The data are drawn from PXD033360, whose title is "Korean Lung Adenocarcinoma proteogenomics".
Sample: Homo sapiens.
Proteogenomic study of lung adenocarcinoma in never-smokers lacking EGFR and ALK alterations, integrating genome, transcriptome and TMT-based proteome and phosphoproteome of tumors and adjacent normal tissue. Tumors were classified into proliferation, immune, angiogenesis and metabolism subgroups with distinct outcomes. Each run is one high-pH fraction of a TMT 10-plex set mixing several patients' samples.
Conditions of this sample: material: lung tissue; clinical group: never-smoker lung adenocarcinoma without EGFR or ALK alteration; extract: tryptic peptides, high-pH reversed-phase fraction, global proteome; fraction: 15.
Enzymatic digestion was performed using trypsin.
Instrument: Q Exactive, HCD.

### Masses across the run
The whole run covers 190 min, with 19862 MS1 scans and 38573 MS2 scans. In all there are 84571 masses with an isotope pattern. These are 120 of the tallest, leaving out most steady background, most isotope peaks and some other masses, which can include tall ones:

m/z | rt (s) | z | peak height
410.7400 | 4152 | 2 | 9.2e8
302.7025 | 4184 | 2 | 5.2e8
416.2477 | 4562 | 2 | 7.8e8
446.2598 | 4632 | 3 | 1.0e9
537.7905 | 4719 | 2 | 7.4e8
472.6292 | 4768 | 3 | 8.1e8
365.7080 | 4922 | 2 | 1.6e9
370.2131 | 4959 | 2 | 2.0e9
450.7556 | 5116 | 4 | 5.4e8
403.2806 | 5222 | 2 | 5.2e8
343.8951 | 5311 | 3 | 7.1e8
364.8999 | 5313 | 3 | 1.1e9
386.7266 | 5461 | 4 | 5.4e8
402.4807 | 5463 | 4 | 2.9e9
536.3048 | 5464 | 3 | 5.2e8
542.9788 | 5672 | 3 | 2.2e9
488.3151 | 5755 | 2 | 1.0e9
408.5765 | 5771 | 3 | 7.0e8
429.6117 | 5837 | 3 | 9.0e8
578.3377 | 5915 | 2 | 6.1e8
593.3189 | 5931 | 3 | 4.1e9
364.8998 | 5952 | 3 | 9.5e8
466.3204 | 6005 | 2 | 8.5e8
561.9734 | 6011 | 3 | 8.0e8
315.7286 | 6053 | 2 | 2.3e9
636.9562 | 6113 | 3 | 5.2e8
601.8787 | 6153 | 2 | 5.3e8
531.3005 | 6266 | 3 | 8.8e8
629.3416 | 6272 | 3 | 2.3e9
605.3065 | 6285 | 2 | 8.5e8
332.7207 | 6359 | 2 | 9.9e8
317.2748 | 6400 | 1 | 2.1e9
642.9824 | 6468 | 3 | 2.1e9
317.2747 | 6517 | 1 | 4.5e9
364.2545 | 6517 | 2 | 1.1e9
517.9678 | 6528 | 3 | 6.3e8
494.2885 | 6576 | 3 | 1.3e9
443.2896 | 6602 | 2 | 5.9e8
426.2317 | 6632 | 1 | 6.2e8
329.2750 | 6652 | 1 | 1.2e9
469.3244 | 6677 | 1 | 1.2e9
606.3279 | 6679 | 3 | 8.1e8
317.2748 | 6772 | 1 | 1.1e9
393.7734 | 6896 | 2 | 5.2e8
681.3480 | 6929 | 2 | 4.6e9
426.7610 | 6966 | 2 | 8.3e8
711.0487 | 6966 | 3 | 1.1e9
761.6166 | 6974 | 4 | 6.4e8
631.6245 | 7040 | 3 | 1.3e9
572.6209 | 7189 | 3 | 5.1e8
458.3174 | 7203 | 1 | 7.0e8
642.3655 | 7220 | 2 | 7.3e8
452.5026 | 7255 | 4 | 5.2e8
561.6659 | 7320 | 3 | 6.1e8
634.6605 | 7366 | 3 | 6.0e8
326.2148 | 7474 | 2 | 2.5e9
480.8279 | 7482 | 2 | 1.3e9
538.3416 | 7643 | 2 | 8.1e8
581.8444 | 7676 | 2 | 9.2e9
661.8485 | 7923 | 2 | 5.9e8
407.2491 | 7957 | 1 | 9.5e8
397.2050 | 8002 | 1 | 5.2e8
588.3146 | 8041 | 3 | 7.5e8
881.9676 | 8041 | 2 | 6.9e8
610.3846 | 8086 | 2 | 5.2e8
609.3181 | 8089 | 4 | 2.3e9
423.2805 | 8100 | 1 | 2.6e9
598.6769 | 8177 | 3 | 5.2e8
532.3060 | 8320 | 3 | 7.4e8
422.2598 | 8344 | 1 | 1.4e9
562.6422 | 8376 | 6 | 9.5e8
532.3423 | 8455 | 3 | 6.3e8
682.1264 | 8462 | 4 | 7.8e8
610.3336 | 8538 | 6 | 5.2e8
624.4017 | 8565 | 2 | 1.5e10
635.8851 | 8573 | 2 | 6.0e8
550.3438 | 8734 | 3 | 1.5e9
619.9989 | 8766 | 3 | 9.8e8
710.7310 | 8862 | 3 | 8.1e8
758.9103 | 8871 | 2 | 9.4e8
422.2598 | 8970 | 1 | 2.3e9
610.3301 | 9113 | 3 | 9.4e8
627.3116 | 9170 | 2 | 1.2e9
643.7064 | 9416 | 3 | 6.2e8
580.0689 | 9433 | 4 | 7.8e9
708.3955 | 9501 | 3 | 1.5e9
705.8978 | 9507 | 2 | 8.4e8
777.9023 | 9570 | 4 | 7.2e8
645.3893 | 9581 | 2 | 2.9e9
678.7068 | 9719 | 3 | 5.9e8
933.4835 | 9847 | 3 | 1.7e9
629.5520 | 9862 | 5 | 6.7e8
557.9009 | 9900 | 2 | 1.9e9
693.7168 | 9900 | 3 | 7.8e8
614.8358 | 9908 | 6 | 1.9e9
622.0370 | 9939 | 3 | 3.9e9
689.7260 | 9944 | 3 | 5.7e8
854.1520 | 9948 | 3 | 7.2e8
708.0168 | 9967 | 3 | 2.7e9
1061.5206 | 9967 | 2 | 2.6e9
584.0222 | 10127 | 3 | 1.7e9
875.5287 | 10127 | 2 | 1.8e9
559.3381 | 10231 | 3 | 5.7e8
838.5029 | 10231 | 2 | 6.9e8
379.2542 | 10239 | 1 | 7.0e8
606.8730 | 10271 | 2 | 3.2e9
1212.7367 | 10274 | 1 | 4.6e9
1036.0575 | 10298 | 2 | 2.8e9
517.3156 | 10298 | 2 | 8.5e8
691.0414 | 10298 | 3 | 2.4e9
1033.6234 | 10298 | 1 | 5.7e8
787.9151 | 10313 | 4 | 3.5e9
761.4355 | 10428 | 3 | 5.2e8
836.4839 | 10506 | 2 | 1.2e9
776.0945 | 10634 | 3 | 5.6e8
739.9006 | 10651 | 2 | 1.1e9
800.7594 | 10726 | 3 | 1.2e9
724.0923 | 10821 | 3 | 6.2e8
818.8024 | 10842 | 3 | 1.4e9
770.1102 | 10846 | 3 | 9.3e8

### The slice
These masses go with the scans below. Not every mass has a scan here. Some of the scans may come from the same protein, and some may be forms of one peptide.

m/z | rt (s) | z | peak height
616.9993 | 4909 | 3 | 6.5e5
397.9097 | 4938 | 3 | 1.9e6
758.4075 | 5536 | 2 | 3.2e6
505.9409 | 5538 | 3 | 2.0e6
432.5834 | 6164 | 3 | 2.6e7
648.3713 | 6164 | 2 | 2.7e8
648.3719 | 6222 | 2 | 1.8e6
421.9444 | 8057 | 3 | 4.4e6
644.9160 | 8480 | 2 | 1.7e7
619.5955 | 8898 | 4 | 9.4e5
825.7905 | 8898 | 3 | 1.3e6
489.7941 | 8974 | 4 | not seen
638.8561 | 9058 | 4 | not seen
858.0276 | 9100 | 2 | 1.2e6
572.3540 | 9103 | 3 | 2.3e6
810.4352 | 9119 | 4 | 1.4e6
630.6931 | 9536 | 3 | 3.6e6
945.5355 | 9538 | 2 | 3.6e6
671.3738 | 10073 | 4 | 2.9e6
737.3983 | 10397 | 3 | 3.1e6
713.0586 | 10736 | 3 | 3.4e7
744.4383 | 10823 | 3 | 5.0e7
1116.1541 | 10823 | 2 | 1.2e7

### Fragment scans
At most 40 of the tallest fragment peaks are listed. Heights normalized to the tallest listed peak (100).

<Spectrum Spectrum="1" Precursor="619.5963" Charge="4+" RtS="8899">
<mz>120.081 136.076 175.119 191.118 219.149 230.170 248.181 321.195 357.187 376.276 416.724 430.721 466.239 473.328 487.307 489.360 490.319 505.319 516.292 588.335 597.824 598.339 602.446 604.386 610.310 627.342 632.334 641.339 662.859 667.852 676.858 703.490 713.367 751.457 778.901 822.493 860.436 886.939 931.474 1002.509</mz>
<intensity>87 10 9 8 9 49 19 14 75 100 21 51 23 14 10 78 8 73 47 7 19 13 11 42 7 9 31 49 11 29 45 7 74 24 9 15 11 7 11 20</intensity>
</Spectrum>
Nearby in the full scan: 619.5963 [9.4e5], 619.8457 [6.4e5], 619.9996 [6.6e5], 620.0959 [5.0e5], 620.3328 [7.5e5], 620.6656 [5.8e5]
Fragment ions:
376.276: y1 +K[+229.1629]
489.360: y2 +I
602.446: y3 +L
703.490: y4 +T
516.292: b5^2
597.824: b6^2 +Y
641.339: b7^2 +S
676.858: b8^2 +A
778.901: b10^2 +FG
886.939: b12^2 +TD
632.334: b7-18^2
667.852: b8-18^2
120.081: immonium F
136.076: immonium Y
230.170: cleaved tag
Candidate: [+229.1629]-K[+229.1629]EEADYSAFGTDTLIK[+229.1629] (confidence 99%)
Protein: Partitioning defective 6 homolog beta (PARD6B, Q9BYG5)

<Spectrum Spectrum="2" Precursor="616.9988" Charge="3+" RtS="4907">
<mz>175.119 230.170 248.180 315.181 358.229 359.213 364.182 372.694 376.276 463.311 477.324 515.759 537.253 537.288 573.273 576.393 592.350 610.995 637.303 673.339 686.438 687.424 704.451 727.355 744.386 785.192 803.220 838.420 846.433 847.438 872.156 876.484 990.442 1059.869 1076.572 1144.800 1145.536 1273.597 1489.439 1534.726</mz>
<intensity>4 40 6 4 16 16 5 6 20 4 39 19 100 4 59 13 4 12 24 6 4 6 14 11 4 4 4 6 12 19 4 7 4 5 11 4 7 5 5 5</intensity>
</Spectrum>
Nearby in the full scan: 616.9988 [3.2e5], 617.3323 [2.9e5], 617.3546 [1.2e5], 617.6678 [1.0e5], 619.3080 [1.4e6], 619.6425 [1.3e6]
Fragment ions:
376.276: y1 +K[+229.1629]
477.324: y2 +T
576.393: y3 +V
704.451: y4 +Q
359.213: b1 +[+229.1629]-E
315.181: b3^2 +NR
744.386: b4 +D
372.694: b4^2
515.759: b7^2 +ATN
1145.536: b8 +D
573.273: b8^2
1273.597: b9 +Q
637.303: b9^2
686.438: y4-18
687.424: y4-17
727.355: b4-17
364.182: b4-17^2
610.995: prec-18^3
230.170: cleaved tag
Candidate: [+229.1629]-ENRDATNDQVTK[+229.1629] (confidence 99%)
Protein: Isocitrate dehydrogenase [NADP] cytoplasmic (IDH1, O75874)

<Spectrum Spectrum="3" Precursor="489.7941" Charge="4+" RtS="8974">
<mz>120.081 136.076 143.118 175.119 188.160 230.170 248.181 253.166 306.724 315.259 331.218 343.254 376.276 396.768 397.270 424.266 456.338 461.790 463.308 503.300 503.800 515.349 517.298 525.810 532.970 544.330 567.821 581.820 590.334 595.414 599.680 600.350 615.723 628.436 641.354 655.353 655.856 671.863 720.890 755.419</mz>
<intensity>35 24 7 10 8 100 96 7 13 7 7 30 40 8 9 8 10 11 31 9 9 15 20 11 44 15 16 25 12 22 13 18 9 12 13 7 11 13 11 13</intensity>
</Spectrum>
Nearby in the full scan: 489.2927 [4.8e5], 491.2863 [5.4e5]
Fragment ions:
376.276: y1 +K[+229.1629]
396.768: y4^2 +FLR
525.810: y6^2 +EE
590.334: y7^2 +E
671.863: y8^2 +Y
343.254: b1 +[+229.1629]-L
456.338: b2 +L
306.724: b3^2 +R
517.298: b6^2 +YEE
581.820: b7^2 +E
655.353: b8^2 +F
515.349: y2-17
628.436: y3-17
595.414: b3-17
315.259: a1
120.081: immonium F
136.076: immonium Y
230.170: cleaved tag
397.270: y4^2 13C
655.856: b8^2 13C
Candidate: [+229.1629]-LLRYEEEFLRK[+229.1629] picked at isotope +2 (confidence 90%)

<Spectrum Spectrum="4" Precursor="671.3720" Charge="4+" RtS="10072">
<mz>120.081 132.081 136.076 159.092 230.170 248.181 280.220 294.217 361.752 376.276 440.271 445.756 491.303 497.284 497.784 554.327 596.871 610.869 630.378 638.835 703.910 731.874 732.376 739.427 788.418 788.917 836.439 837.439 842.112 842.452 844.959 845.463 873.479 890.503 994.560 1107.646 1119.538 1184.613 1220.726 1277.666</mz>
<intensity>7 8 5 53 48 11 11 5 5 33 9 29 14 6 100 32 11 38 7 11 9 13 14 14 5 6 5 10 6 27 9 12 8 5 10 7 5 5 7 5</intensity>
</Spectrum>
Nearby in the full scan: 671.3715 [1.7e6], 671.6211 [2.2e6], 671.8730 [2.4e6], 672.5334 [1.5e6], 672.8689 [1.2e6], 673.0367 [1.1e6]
Fragment ions:
376.276: y1 +K[+229.1629]
491.303: y2 +D
890.503: y5 +GWR
445.756: y5^2
638.835: y8^2 +AWE
731.874: y9^2 +W
788.418: y10^2 +L
844.959: y11^2 +L
294.217: b1^2 +[+229.1629]-K[+229.1629]
440.271: b3^2 +YE
994.560: b4 +D
497.784: b4^2
1107.646: b5 +L
554.327: b5^2
1220.726: b6 +L
610.869: b6^2
703.910: b7^2 +W
739.427: b8^2 +A
630.378: y3-17
873.479: y5-17
836.439: y11-17^2
136.076: immonium Y
159.092: immonium W
230.170: cleaved tag
732.376: y9^2 13C
788.917: y10^2 13C
845.463: y11^2 13C
Candidate: [+229.1629]-K[+229.1629]YEDLLWAWEGWRDK[+229.1629] (confidence 99%)
Protein: Angiotensin-converting enzyme (ACE, P12821)

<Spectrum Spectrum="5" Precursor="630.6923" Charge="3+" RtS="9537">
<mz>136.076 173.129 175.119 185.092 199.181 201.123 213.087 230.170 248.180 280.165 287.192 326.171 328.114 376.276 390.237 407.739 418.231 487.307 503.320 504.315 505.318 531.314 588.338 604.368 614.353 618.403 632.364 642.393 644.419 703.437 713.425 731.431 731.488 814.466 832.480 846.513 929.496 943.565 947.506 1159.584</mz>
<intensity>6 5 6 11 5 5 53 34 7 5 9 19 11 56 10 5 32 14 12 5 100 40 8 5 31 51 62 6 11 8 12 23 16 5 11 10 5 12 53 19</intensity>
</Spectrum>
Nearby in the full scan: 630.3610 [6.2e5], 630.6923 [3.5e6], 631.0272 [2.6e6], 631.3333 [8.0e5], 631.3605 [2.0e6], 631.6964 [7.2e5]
Fragment ions:
376.276: y1 +K[+229.1629]
505.318: y2 +E
618.403: y3 +I
731.488: y4 +L
846.513: y5 +D
943.565: y6 +P
287.192: b1 +[+229.1629]-G
418.231: b2 +M
531.314: b3 +I
632.364: b4 +T
731.431: b5 +V
832.480: b6 +T
947.506: b7 +D
1159.584: b9 +PD
487.307: y2-18
614.353: b4-18
713.425: b5-18
814.466: b6-18
929.496: b7-18
390.237: a2
503.320: a3
604.368: a4
703.437: a5
173.129: internal-TV-28
185.092: internal-DP-28
201.123: internal-TV
213.087: internal-DP
326.171: internal-PDL
328.114: internal-DPD
230.170: cleaved tag
Candidate: [+229.1629]-GMITVTDPDLIEK[+229.1629] (confidence 99%)
Protein: Ubiquitin-like modifier-activating enzyme 6 (UBA6, A0AVT1)

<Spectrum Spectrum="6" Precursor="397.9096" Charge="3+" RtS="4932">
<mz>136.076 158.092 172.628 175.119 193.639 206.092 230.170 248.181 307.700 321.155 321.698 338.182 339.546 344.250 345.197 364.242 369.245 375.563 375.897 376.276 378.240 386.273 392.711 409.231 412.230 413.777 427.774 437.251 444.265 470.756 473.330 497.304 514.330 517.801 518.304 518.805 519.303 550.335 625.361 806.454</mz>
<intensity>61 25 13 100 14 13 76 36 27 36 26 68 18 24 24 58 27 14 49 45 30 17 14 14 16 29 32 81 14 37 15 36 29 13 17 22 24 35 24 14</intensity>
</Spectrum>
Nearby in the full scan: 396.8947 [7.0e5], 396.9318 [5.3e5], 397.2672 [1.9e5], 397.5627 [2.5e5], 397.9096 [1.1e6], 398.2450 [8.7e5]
Fragment ions:
175.119: y1 +R
338.182: y2 +Y
437.251: y3 +V
550.335: y4 +L
806.454: y6 +QQ
386.273: b1 +[+229.1629]-R
193.639: b1^2
514.330: b2 +Q
321.698: b3^2 +Q
378.240: b4^2 +L
427.774: b5^2 +V
158.092: y1-17
321.155: y2-17
497.304: b2-17
625.361: b3-17
136.076: immonium Y
230.170: cleaved tag
Candidate: [+229.1629]-RQQLVYR (confidence 99%)
Protein: tRNA (guanine-N(7)-)-methyltransferase non-catalytic subunit WDR4 (WDR4, P57081)

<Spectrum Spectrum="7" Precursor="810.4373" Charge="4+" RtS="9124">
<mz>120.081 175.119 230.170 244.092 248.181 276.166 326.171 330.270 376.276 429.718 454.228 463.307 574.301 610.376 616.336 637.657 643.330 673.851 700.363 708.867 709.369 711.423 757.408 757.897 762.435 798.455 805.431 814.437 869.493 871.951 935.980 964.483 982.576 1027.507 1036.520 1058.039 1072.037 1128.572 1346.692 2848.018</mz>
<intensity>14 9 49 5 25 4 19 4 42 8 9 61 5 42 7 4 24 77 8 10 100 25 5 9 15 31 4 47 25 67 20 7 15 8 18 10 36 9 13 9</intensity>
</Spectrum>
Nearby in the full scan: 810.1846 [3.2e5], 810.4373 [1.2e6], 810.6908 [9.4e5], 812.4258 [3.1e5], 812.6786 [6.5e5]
Fragment ions:
376.276: y1 +K[+229.1629]
463.307: y2 +S
610.376: y3 +F
711.423: y4 +T
798.455: y5 +S
869.493: y6 +A
982.576: y7 +L
574.301: b3 +[+229.1629]-SQE
616.336: b7^2
1346.692: b8 +D
673.851: b8^2
709.369: b9^2 +A
757.897: b10^2 +P
814.437: b11^2 +L
871.951: b12^2 +D
935.980: b13^2 +Q
964.483: b14^2 +G
1036.520: b16^2 +SG
1072.037: b17^2 +A
1128.572: b18^2 +I
700.363: b9-18^2
805.431: b11-18^2
1027.507: b16-18^2
244.092: internal-EN
326.171: internal-PLD
454.228: internal-PLDQ
120.081: immonium F
230.170: cleaved tag
Candidate: [+229.1629]-SQENK[+229.1629]GEDAPLDQGSGAILASTFSK[+229.1629] picked at isotope +1 (confidence 99%)
Protein: tRNA (guanine-N(7)-)-methyltransferase non-catalytic subunit WDR4 (WDR4, P57081)

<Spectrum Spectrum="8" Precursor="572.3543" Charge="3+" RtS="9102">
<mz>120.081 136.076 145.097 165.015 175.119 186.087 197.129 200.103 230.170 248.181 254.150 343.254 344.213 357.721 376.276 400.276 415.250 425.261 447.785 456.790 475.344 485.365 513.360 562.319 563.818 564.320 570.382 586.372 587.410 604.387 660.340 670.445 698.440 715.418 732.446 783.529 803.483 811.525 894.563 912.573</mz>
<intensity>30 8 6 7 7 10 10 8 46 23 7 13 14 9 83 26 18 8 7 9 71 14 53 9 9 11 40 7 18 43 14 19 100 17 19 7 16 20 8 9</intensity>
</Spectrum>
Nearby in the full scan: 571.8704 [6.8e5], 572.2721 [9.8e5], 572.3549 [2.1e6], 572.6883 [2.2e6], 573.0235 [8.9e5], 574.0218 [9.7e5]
Fragment ions:
376.276: y1 +K[+229.1629]
475.344: y2 +V
604.387: y3 +E
732.446: y4 +Q
803.483: y5 +A
343.254: b1 +[+229.1629]-L
400.276: b2 +G
513.360: b3 +I
570.382: b4 +G
698.440: b5 +Q
811.525: b6 +L
912.573: b7 +T
586.372: y3-18
715.418: y4-17
357.721: y4-18^2
894.563: b7-18
485.365: a3
670.445: a5
783.529: a6
186.087: internal-GQ
200.103: internal-AQ
230.170: cleaved tag
Candidate: [+229.1629]-LGIGQLTAQEVK[+229.1629] (confidence 99%)
Protein: LETM1 domain-containing protein 1 (LETMD1, Q6P1Q0)

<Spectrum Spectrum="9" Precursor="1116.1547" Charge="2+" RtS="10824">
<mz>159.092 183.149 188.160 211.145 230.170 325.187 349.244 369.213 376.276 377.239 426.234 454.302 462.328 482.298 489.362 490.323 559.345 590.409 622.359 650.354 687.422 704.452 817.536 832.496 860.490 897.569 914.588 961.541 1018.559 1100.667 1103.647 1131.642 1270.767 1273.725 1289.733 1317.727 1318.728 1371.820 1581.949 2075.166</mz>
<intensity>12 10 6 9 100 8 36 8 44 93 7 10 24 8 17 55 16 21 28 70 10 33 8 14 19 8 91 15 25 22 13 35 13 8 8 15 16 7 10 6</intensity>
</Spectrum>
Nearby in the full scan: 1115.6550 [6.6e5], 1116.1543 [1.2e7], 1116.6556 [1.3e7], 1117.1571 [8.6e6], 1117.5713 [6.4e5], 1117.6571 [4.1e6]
Fragment ions:
376.276: y1 +K[+229.1629]
489.362: y2 +L
590.409: y3 +T
704.452: y4 +N
817.536: y5 +I
914.588: y6 +P
1100.667: y7 +W
1270.767: y9 +GL
1371.820: y10 +T
1581.949: y12 +PL
377.239: b1 +[+229.1629]-F
490.323: b2 +I
650.354: b3 +C[+57.0215]
860.490: b5 +PL
961.541: b6 +T
1018.559: b7 +G
1131.642: b8 +L
1317.727: b9 +W
687.422: y4-17
897.569: y6-17
349.244: a1
462.328: a2
622.359: a3
832.496: a5
1103.647: a8
1289.733: a9
183.149: internal-PL-28
211.145: internal-PL
325.187: internal-PIN
369.213: internal-PLTG
426.234: internal-PINT
482.298: internal-PLTGL
159.092: immonium W
230.170: cleaved tag
1318.728: b9 13C
Candidate: [+229.1629]-FIC[+57.0215]PLTGLWPINTLK[+229.1629] (confidence 99%)
Protein: Beta-2-glycoprotein 1 (APOH, P02749)

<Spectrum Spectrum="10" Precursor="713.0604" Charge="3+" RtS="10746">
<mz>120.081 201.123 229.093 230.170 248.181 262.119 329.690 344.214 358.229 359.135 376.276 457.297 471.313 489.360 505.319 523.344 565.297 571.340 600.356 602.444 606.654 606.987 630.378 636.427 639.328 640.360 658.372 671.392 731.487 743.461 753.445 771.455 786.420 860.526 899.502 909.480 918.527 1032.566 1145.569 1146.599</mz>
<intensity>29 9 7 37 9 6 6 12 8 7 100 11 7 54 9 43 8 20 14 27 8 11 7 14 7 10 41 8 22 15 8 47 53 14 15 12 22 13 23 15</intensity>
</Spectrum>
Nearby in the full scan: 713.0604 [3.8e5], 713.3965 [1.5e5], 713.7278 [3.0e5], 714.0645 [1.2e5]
Fragment ions:
376.276: y1 +K[+229.1629]
489.360: y2 +I
602.444: y3 +L
731.487: y4 +E
860.526: y5 +E
344.214: b1 +[+229.1629]-N
457.297: b2 +L
571.340: b3 +N
658.372: b4 +S
771.455: b5 +L
918.527: b6 +F
1032.566: b7 +N
640.360: b4-18
753.445: b5-18
630.378: a4
743.461: a5
201.123: internal-SL
229.093: internal-NN
262.119: internal-FN
120.081: immonium F
230.170: cleaved tag
Candidate: [+229.1629]-NLNSLFNNMEELIK[+229.1629] (confidence 99%)
Protein: Kinesin-like protein KIF11 (KIF11, P52732)

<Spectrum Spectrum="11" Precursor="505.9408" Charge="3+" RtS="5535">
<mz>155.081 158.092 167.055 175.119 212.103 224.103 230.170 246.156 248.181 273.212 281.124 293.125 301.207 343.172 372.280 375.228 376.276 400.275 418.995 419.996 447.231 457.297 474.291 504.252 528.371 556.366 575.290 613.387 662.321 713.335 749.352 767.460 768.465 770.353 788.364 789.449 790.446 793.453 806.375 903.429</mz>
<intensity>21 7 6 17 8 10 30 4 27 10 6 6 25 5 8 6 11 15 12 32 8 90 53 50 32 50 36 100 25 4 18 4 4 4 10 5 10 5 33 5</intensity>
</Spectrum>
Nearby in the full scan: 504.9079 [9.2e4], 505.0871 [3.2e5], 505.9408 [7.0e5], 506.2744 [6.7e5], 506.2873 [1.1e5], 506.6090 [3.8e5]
Fragment ions:
175.119: y1 +R
246.156: y2 +A
447.231: y4 +SN
504.252: y5 +G
575.290: y6 +A
662.321: y7 +S
749.352: y8 +S
806.375: y9 +G
903.429: y10 +P
301.207: b1 +[+229.1629]-A
400.275: b2 +V
457.297: b3 +G
556.366: b4 +V
613.387: b5 +G
767.460: b7 +PG
158.092: y1-17
343.172: y3-17
788.364: y9-18
273.212: a1
372.280: a2
528.371: a4
155.081: internal-GP
212.103: internal-GPG
230.170: cleaved tag
768.465: b7 13C
Candidate: [+229.1629]-AVGVGPGSSAGSNAR (confidence 99%)
Protein: Tight junction protein ZO-3 (TJP3, O95049)

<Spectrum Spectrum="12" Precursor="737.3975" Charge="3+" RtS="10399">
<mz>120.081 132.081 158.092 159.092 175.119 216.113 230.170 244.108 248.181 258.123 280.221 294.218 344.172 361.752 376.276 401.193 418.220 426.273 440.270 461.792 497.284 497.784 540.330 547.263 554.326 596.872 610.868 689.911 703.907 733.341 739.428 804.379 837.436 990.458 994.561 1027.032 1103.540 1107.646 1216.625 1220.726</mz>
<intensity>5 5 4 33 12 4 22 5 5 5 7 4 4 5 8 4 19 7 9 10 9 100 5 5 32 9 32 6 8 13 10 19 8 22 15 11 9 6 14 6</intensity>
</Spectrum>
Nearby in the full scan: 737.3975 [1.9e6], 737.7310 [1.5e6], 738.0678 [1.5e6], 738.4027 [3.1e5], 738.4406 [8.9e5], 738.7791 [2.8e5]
Compared with scan 4, this peptide measures about 472.29 Da lighter. Recurring here: that scan's b4, b4^2, b5, b5^2, b6, b6^2, b7^2 and b8^2. Shifted by that mass: scan 4's y5 to 418.220 (y3 here).
Fragment ions:
175.119: y1 +R
418.220: y3 +GW
547.263: y4 +E
733.341: y5 +W
804.379: y6 +A
990.458: y7 +W
1103.540: y8 +L
1216.625: y9 +L
294.218: b1^2 +[+229.1629]-K[+229.1629]
440.270: b3^2 +YE
994.561: b4 +D
497.784: b4^2
1107.646: b5 +L
554.326: b5^2
1220.726: b6 +L
610.868: b6^2
703.907: b7^2 +W
739.428: b8^2 +A
158.092: y1-17
344.172: y2-17
401.193: y3-17
216.113: internal-GW-28
244.108: internal-GW
258.123: internal-WA
159.092: immonium W
230.170: cleaved tag
Candidate: [+229.1629]-K[+229.1629]YEDLLWAWEGWR (confidence 99%)
Protein: Angiotensin-converting enzyme (ACE, P12821)

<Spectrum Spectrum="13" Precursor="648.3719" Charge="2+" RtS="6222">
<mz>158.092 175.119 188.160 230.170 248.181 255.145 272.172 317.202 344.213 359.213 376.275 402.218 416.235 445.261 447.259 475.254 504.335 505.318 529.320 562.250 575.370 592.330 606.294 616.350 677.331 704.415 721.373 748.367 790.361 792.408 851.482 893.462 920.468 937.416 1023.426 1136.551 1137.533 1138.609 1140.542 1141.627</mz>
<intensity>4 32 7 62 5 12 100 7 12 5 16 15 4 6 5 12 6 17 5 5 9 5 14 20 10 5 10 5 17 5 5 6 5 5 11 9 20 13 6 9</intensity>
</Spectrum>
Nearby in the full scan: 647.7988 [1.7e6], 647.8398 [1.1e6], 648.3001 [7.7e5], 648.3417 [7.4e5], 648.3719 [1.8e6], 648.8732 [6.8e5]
Fragment ions:
376.275: y1 +K[+229.1629]
504.335: y2 +Q
575.370: y3 +A
704.415: y4 +E
851.482: y5 +F
317.202: b1 +[+229.1629]-S
445.261: b2 +Q
592.330: b3 +F
721.373: b4 +E
792.408: b5 +A
920.468: b6 +Q
230.170: cleaved tag
Candidate: [+229.1629]-SQFEAQK[+229.1629] (confidence 99%)
Protein: Isocitrate dehydrogenase [NADP] cytoplasmic (IDH1, O75874)

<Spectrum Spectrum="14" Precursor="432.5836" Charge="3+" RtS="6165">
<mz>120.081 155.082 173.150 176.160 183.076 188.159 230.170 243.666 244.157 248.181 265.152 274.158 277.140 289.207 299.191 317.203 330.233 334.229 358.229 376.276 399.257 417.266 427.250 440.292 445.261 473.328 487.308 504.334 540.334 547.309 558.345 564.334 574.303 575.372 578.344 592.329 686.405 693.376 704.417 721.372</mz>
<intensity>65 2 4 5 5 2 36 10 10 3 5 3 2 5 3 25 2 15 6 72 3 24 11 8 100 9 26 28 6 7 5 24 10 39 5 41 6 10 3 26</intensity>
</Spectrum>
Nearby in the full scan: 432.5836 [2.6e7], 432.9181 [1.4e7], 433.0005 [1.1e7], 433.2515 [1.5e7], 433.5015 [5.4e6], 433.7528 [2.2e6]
The same neutral mass as scan 13, at another charge. Shared peaks include that scan's b1, b2, b3, b4, y1, y2, y3 and y4.
Fragment ions:
376.276: y1 +K[+229.1629]
504.334: y2 +Q
575.372: y3 +A
704.417: y4 +E
317.203: b1 +[+229.1629]-S
445.261: b2 +Q
592.329: b3 +F
721.372: b4 +E
487.308: y2-17
244.157: y2-17^2
558.345: y3-17
686.405: y4-18
427.250: b2-18
289.207: a1
417.266: a2
564.334: a3
693.376: a4
120.081: immonium F
230.170: cleaved tag
Candidate: [+229.1629]-SQFEAQK[+229.1629] (confidence 99%)
Protein: Isocitrate dehydrogenase [NADP] cytoplasmic (IDH1, O75874)

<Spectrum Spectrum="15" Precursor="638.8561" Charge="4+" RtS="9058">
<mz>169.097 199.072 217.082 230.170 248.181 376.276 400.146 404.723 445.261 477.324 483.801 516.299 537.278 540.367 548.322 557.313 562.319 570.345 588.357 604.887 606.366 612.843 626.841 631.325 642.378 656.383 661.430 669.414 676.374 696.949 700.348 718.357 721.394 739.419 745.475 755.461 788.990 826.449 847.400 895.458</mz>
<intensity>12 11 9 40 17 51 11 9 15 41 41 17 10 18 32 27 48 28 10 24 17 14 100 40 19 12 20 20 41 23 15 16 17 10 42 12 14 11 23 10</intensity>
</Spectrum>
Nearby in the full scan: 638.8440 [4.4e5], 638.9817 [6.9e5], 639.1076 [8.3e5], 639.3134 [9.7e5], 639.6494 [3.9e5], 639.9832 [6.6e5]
Fragment ions:
376.276: y1 +K[+229.1629]
540.367: y7^2
604.887: y8^2 +E
661.430: y9^2 +I
696.949: y10^2 +A
745.475: y11^2 +P
788.990: y12^2 +S
445.261: b3 +[+229.1629]-GSA
516.299: b4 +A
631.325: b5 +D
718.357: b6 +S
847.400: b7 +E
700.348: b6-18
230.170: cleaved tag
Candidate: [+229.1629]-GSAADSEESPAIEAIHLLRK[+229.1629] (confidence 99%)
Protein: Delta-aminolevulinic acid dehydratase (ALAD, P13716)

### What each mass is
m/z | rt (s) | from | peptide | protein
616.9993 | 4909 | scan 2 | [+229.1629]-ENRDATNDQVTK[+229.1629] | IDH1
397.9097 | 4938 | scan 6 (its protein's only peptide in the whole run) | [+229.1629]-RQQLVYR | WDR4 (rests on one peptide)
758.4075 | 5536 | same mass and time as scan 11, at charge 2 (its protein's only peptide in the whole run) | [+229.1629]-AVGVGPGSSAGSNAR | TJP3 (rests on one peptide)
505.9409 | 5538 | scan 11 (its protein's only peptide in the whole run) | [+229.1629]-AVGVGPGSSAGSNAR | TJP3 (rests on one peptide)
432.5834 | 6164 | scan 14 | [+229.1629]-SQFEAQK[+229.1629] | IDH1
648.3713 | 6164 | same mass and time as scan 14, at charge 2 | [+229.1629]-SQFEAQK[+229.1629] | IDH1
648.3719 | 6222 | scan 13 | [+229.1629]-SQFEAQK[+229.1629] | IDH1
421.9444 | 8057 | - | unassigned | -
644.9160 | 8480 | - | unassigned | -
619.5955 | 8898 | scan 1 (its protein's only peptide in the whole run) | [+229.1629]-K[+229.1629]EEADYSAFGTDTLIK[+229.1629] | PARD6B (rests on one peptide)
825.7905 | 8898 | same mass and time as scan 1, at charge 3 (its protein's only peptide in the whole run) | [+229.1629]-K[+229.1629]EEADYSAFGTDTLIK[+229.1629] | PARD6B (rests on one peptide)
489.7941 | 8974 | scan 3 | [+229.1629]-LLRYEEEFLRK[+229.1629] picked at isotope +2 | -
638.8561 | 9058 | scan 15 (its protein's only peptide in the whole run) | [+229.1629]-GSAADSEESPAIEAIHLLRK[+229.1629] | ALAD (rests on one peptide)
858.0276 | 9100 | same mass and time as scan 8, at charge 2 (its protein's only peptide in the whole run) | [+229.1629]-LGIGQLTAQEVK[+229.1629] | LETMD1 (rests on one peptide)
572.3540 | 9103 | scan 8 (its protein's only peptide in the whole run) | [+229.1629]-LGIGQLTAQEVK[+229.1629] | LETMD1 (rests on one peptide)
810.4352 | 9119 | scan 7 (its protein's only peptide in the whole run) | [+229.1629]-SQENK[+229.1629]GEDAPLDQGSGAILASTFSK[+229.1629] picked at isotope +1 | WDR4 (rests on one peptide)
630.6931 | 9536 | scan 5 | [+229.1629]-GMITVTDPDLIEK[+229.1629] | UBA6
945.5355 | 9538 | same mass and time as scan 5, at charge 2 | [+229.1629]-GMITVTDPDLIEK[+229.1629] | UBA6
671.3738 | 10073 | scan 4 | [+229.1629]-K[+229.1629]YEDLLWAWEGWRDK[+229.1629] | ACE
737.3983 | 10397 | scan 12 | [+229.1629]-K[+229.1629]YEDLLWAWEGWR | ACE
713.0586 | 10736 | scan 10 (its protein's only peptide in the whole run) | [+229.1629]-NLNSLFNNMEELIK[+229.1629] | KIF11 (rests on one peptide)
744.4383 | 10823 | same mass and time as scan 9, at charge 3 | [+229.1629]-FIC[+57.0215]PLTGLWPINTLK[+229.1629] | APOH
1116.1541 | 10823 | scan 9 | [+229.1629]-FIC[+57.0215]PLTGLWPINTLK[+229.1629] | APOH

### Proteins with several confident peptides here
- Scans 2, 13 and 14: 2 peptides of Isocitrate dehydrogenase [NADP] cytoplasmic (IDH1, O75874). These scans cover residues 47-58 and 237-243 of its 414 residues.
- Scans 4 and 12: 2 peptides of Angiotensin-converting enzyme (ACE, P12821). These scans cover residues 779-793 of its 1306 residues.
- Scans 6 and 7: 2 peptides of tRNA (guanine-N(7)-)-methyltransferase non-catalytic subunit WDR4 (WDR4, P57081). These scans cover residues 47-71 and 277-283 of its 412 residues.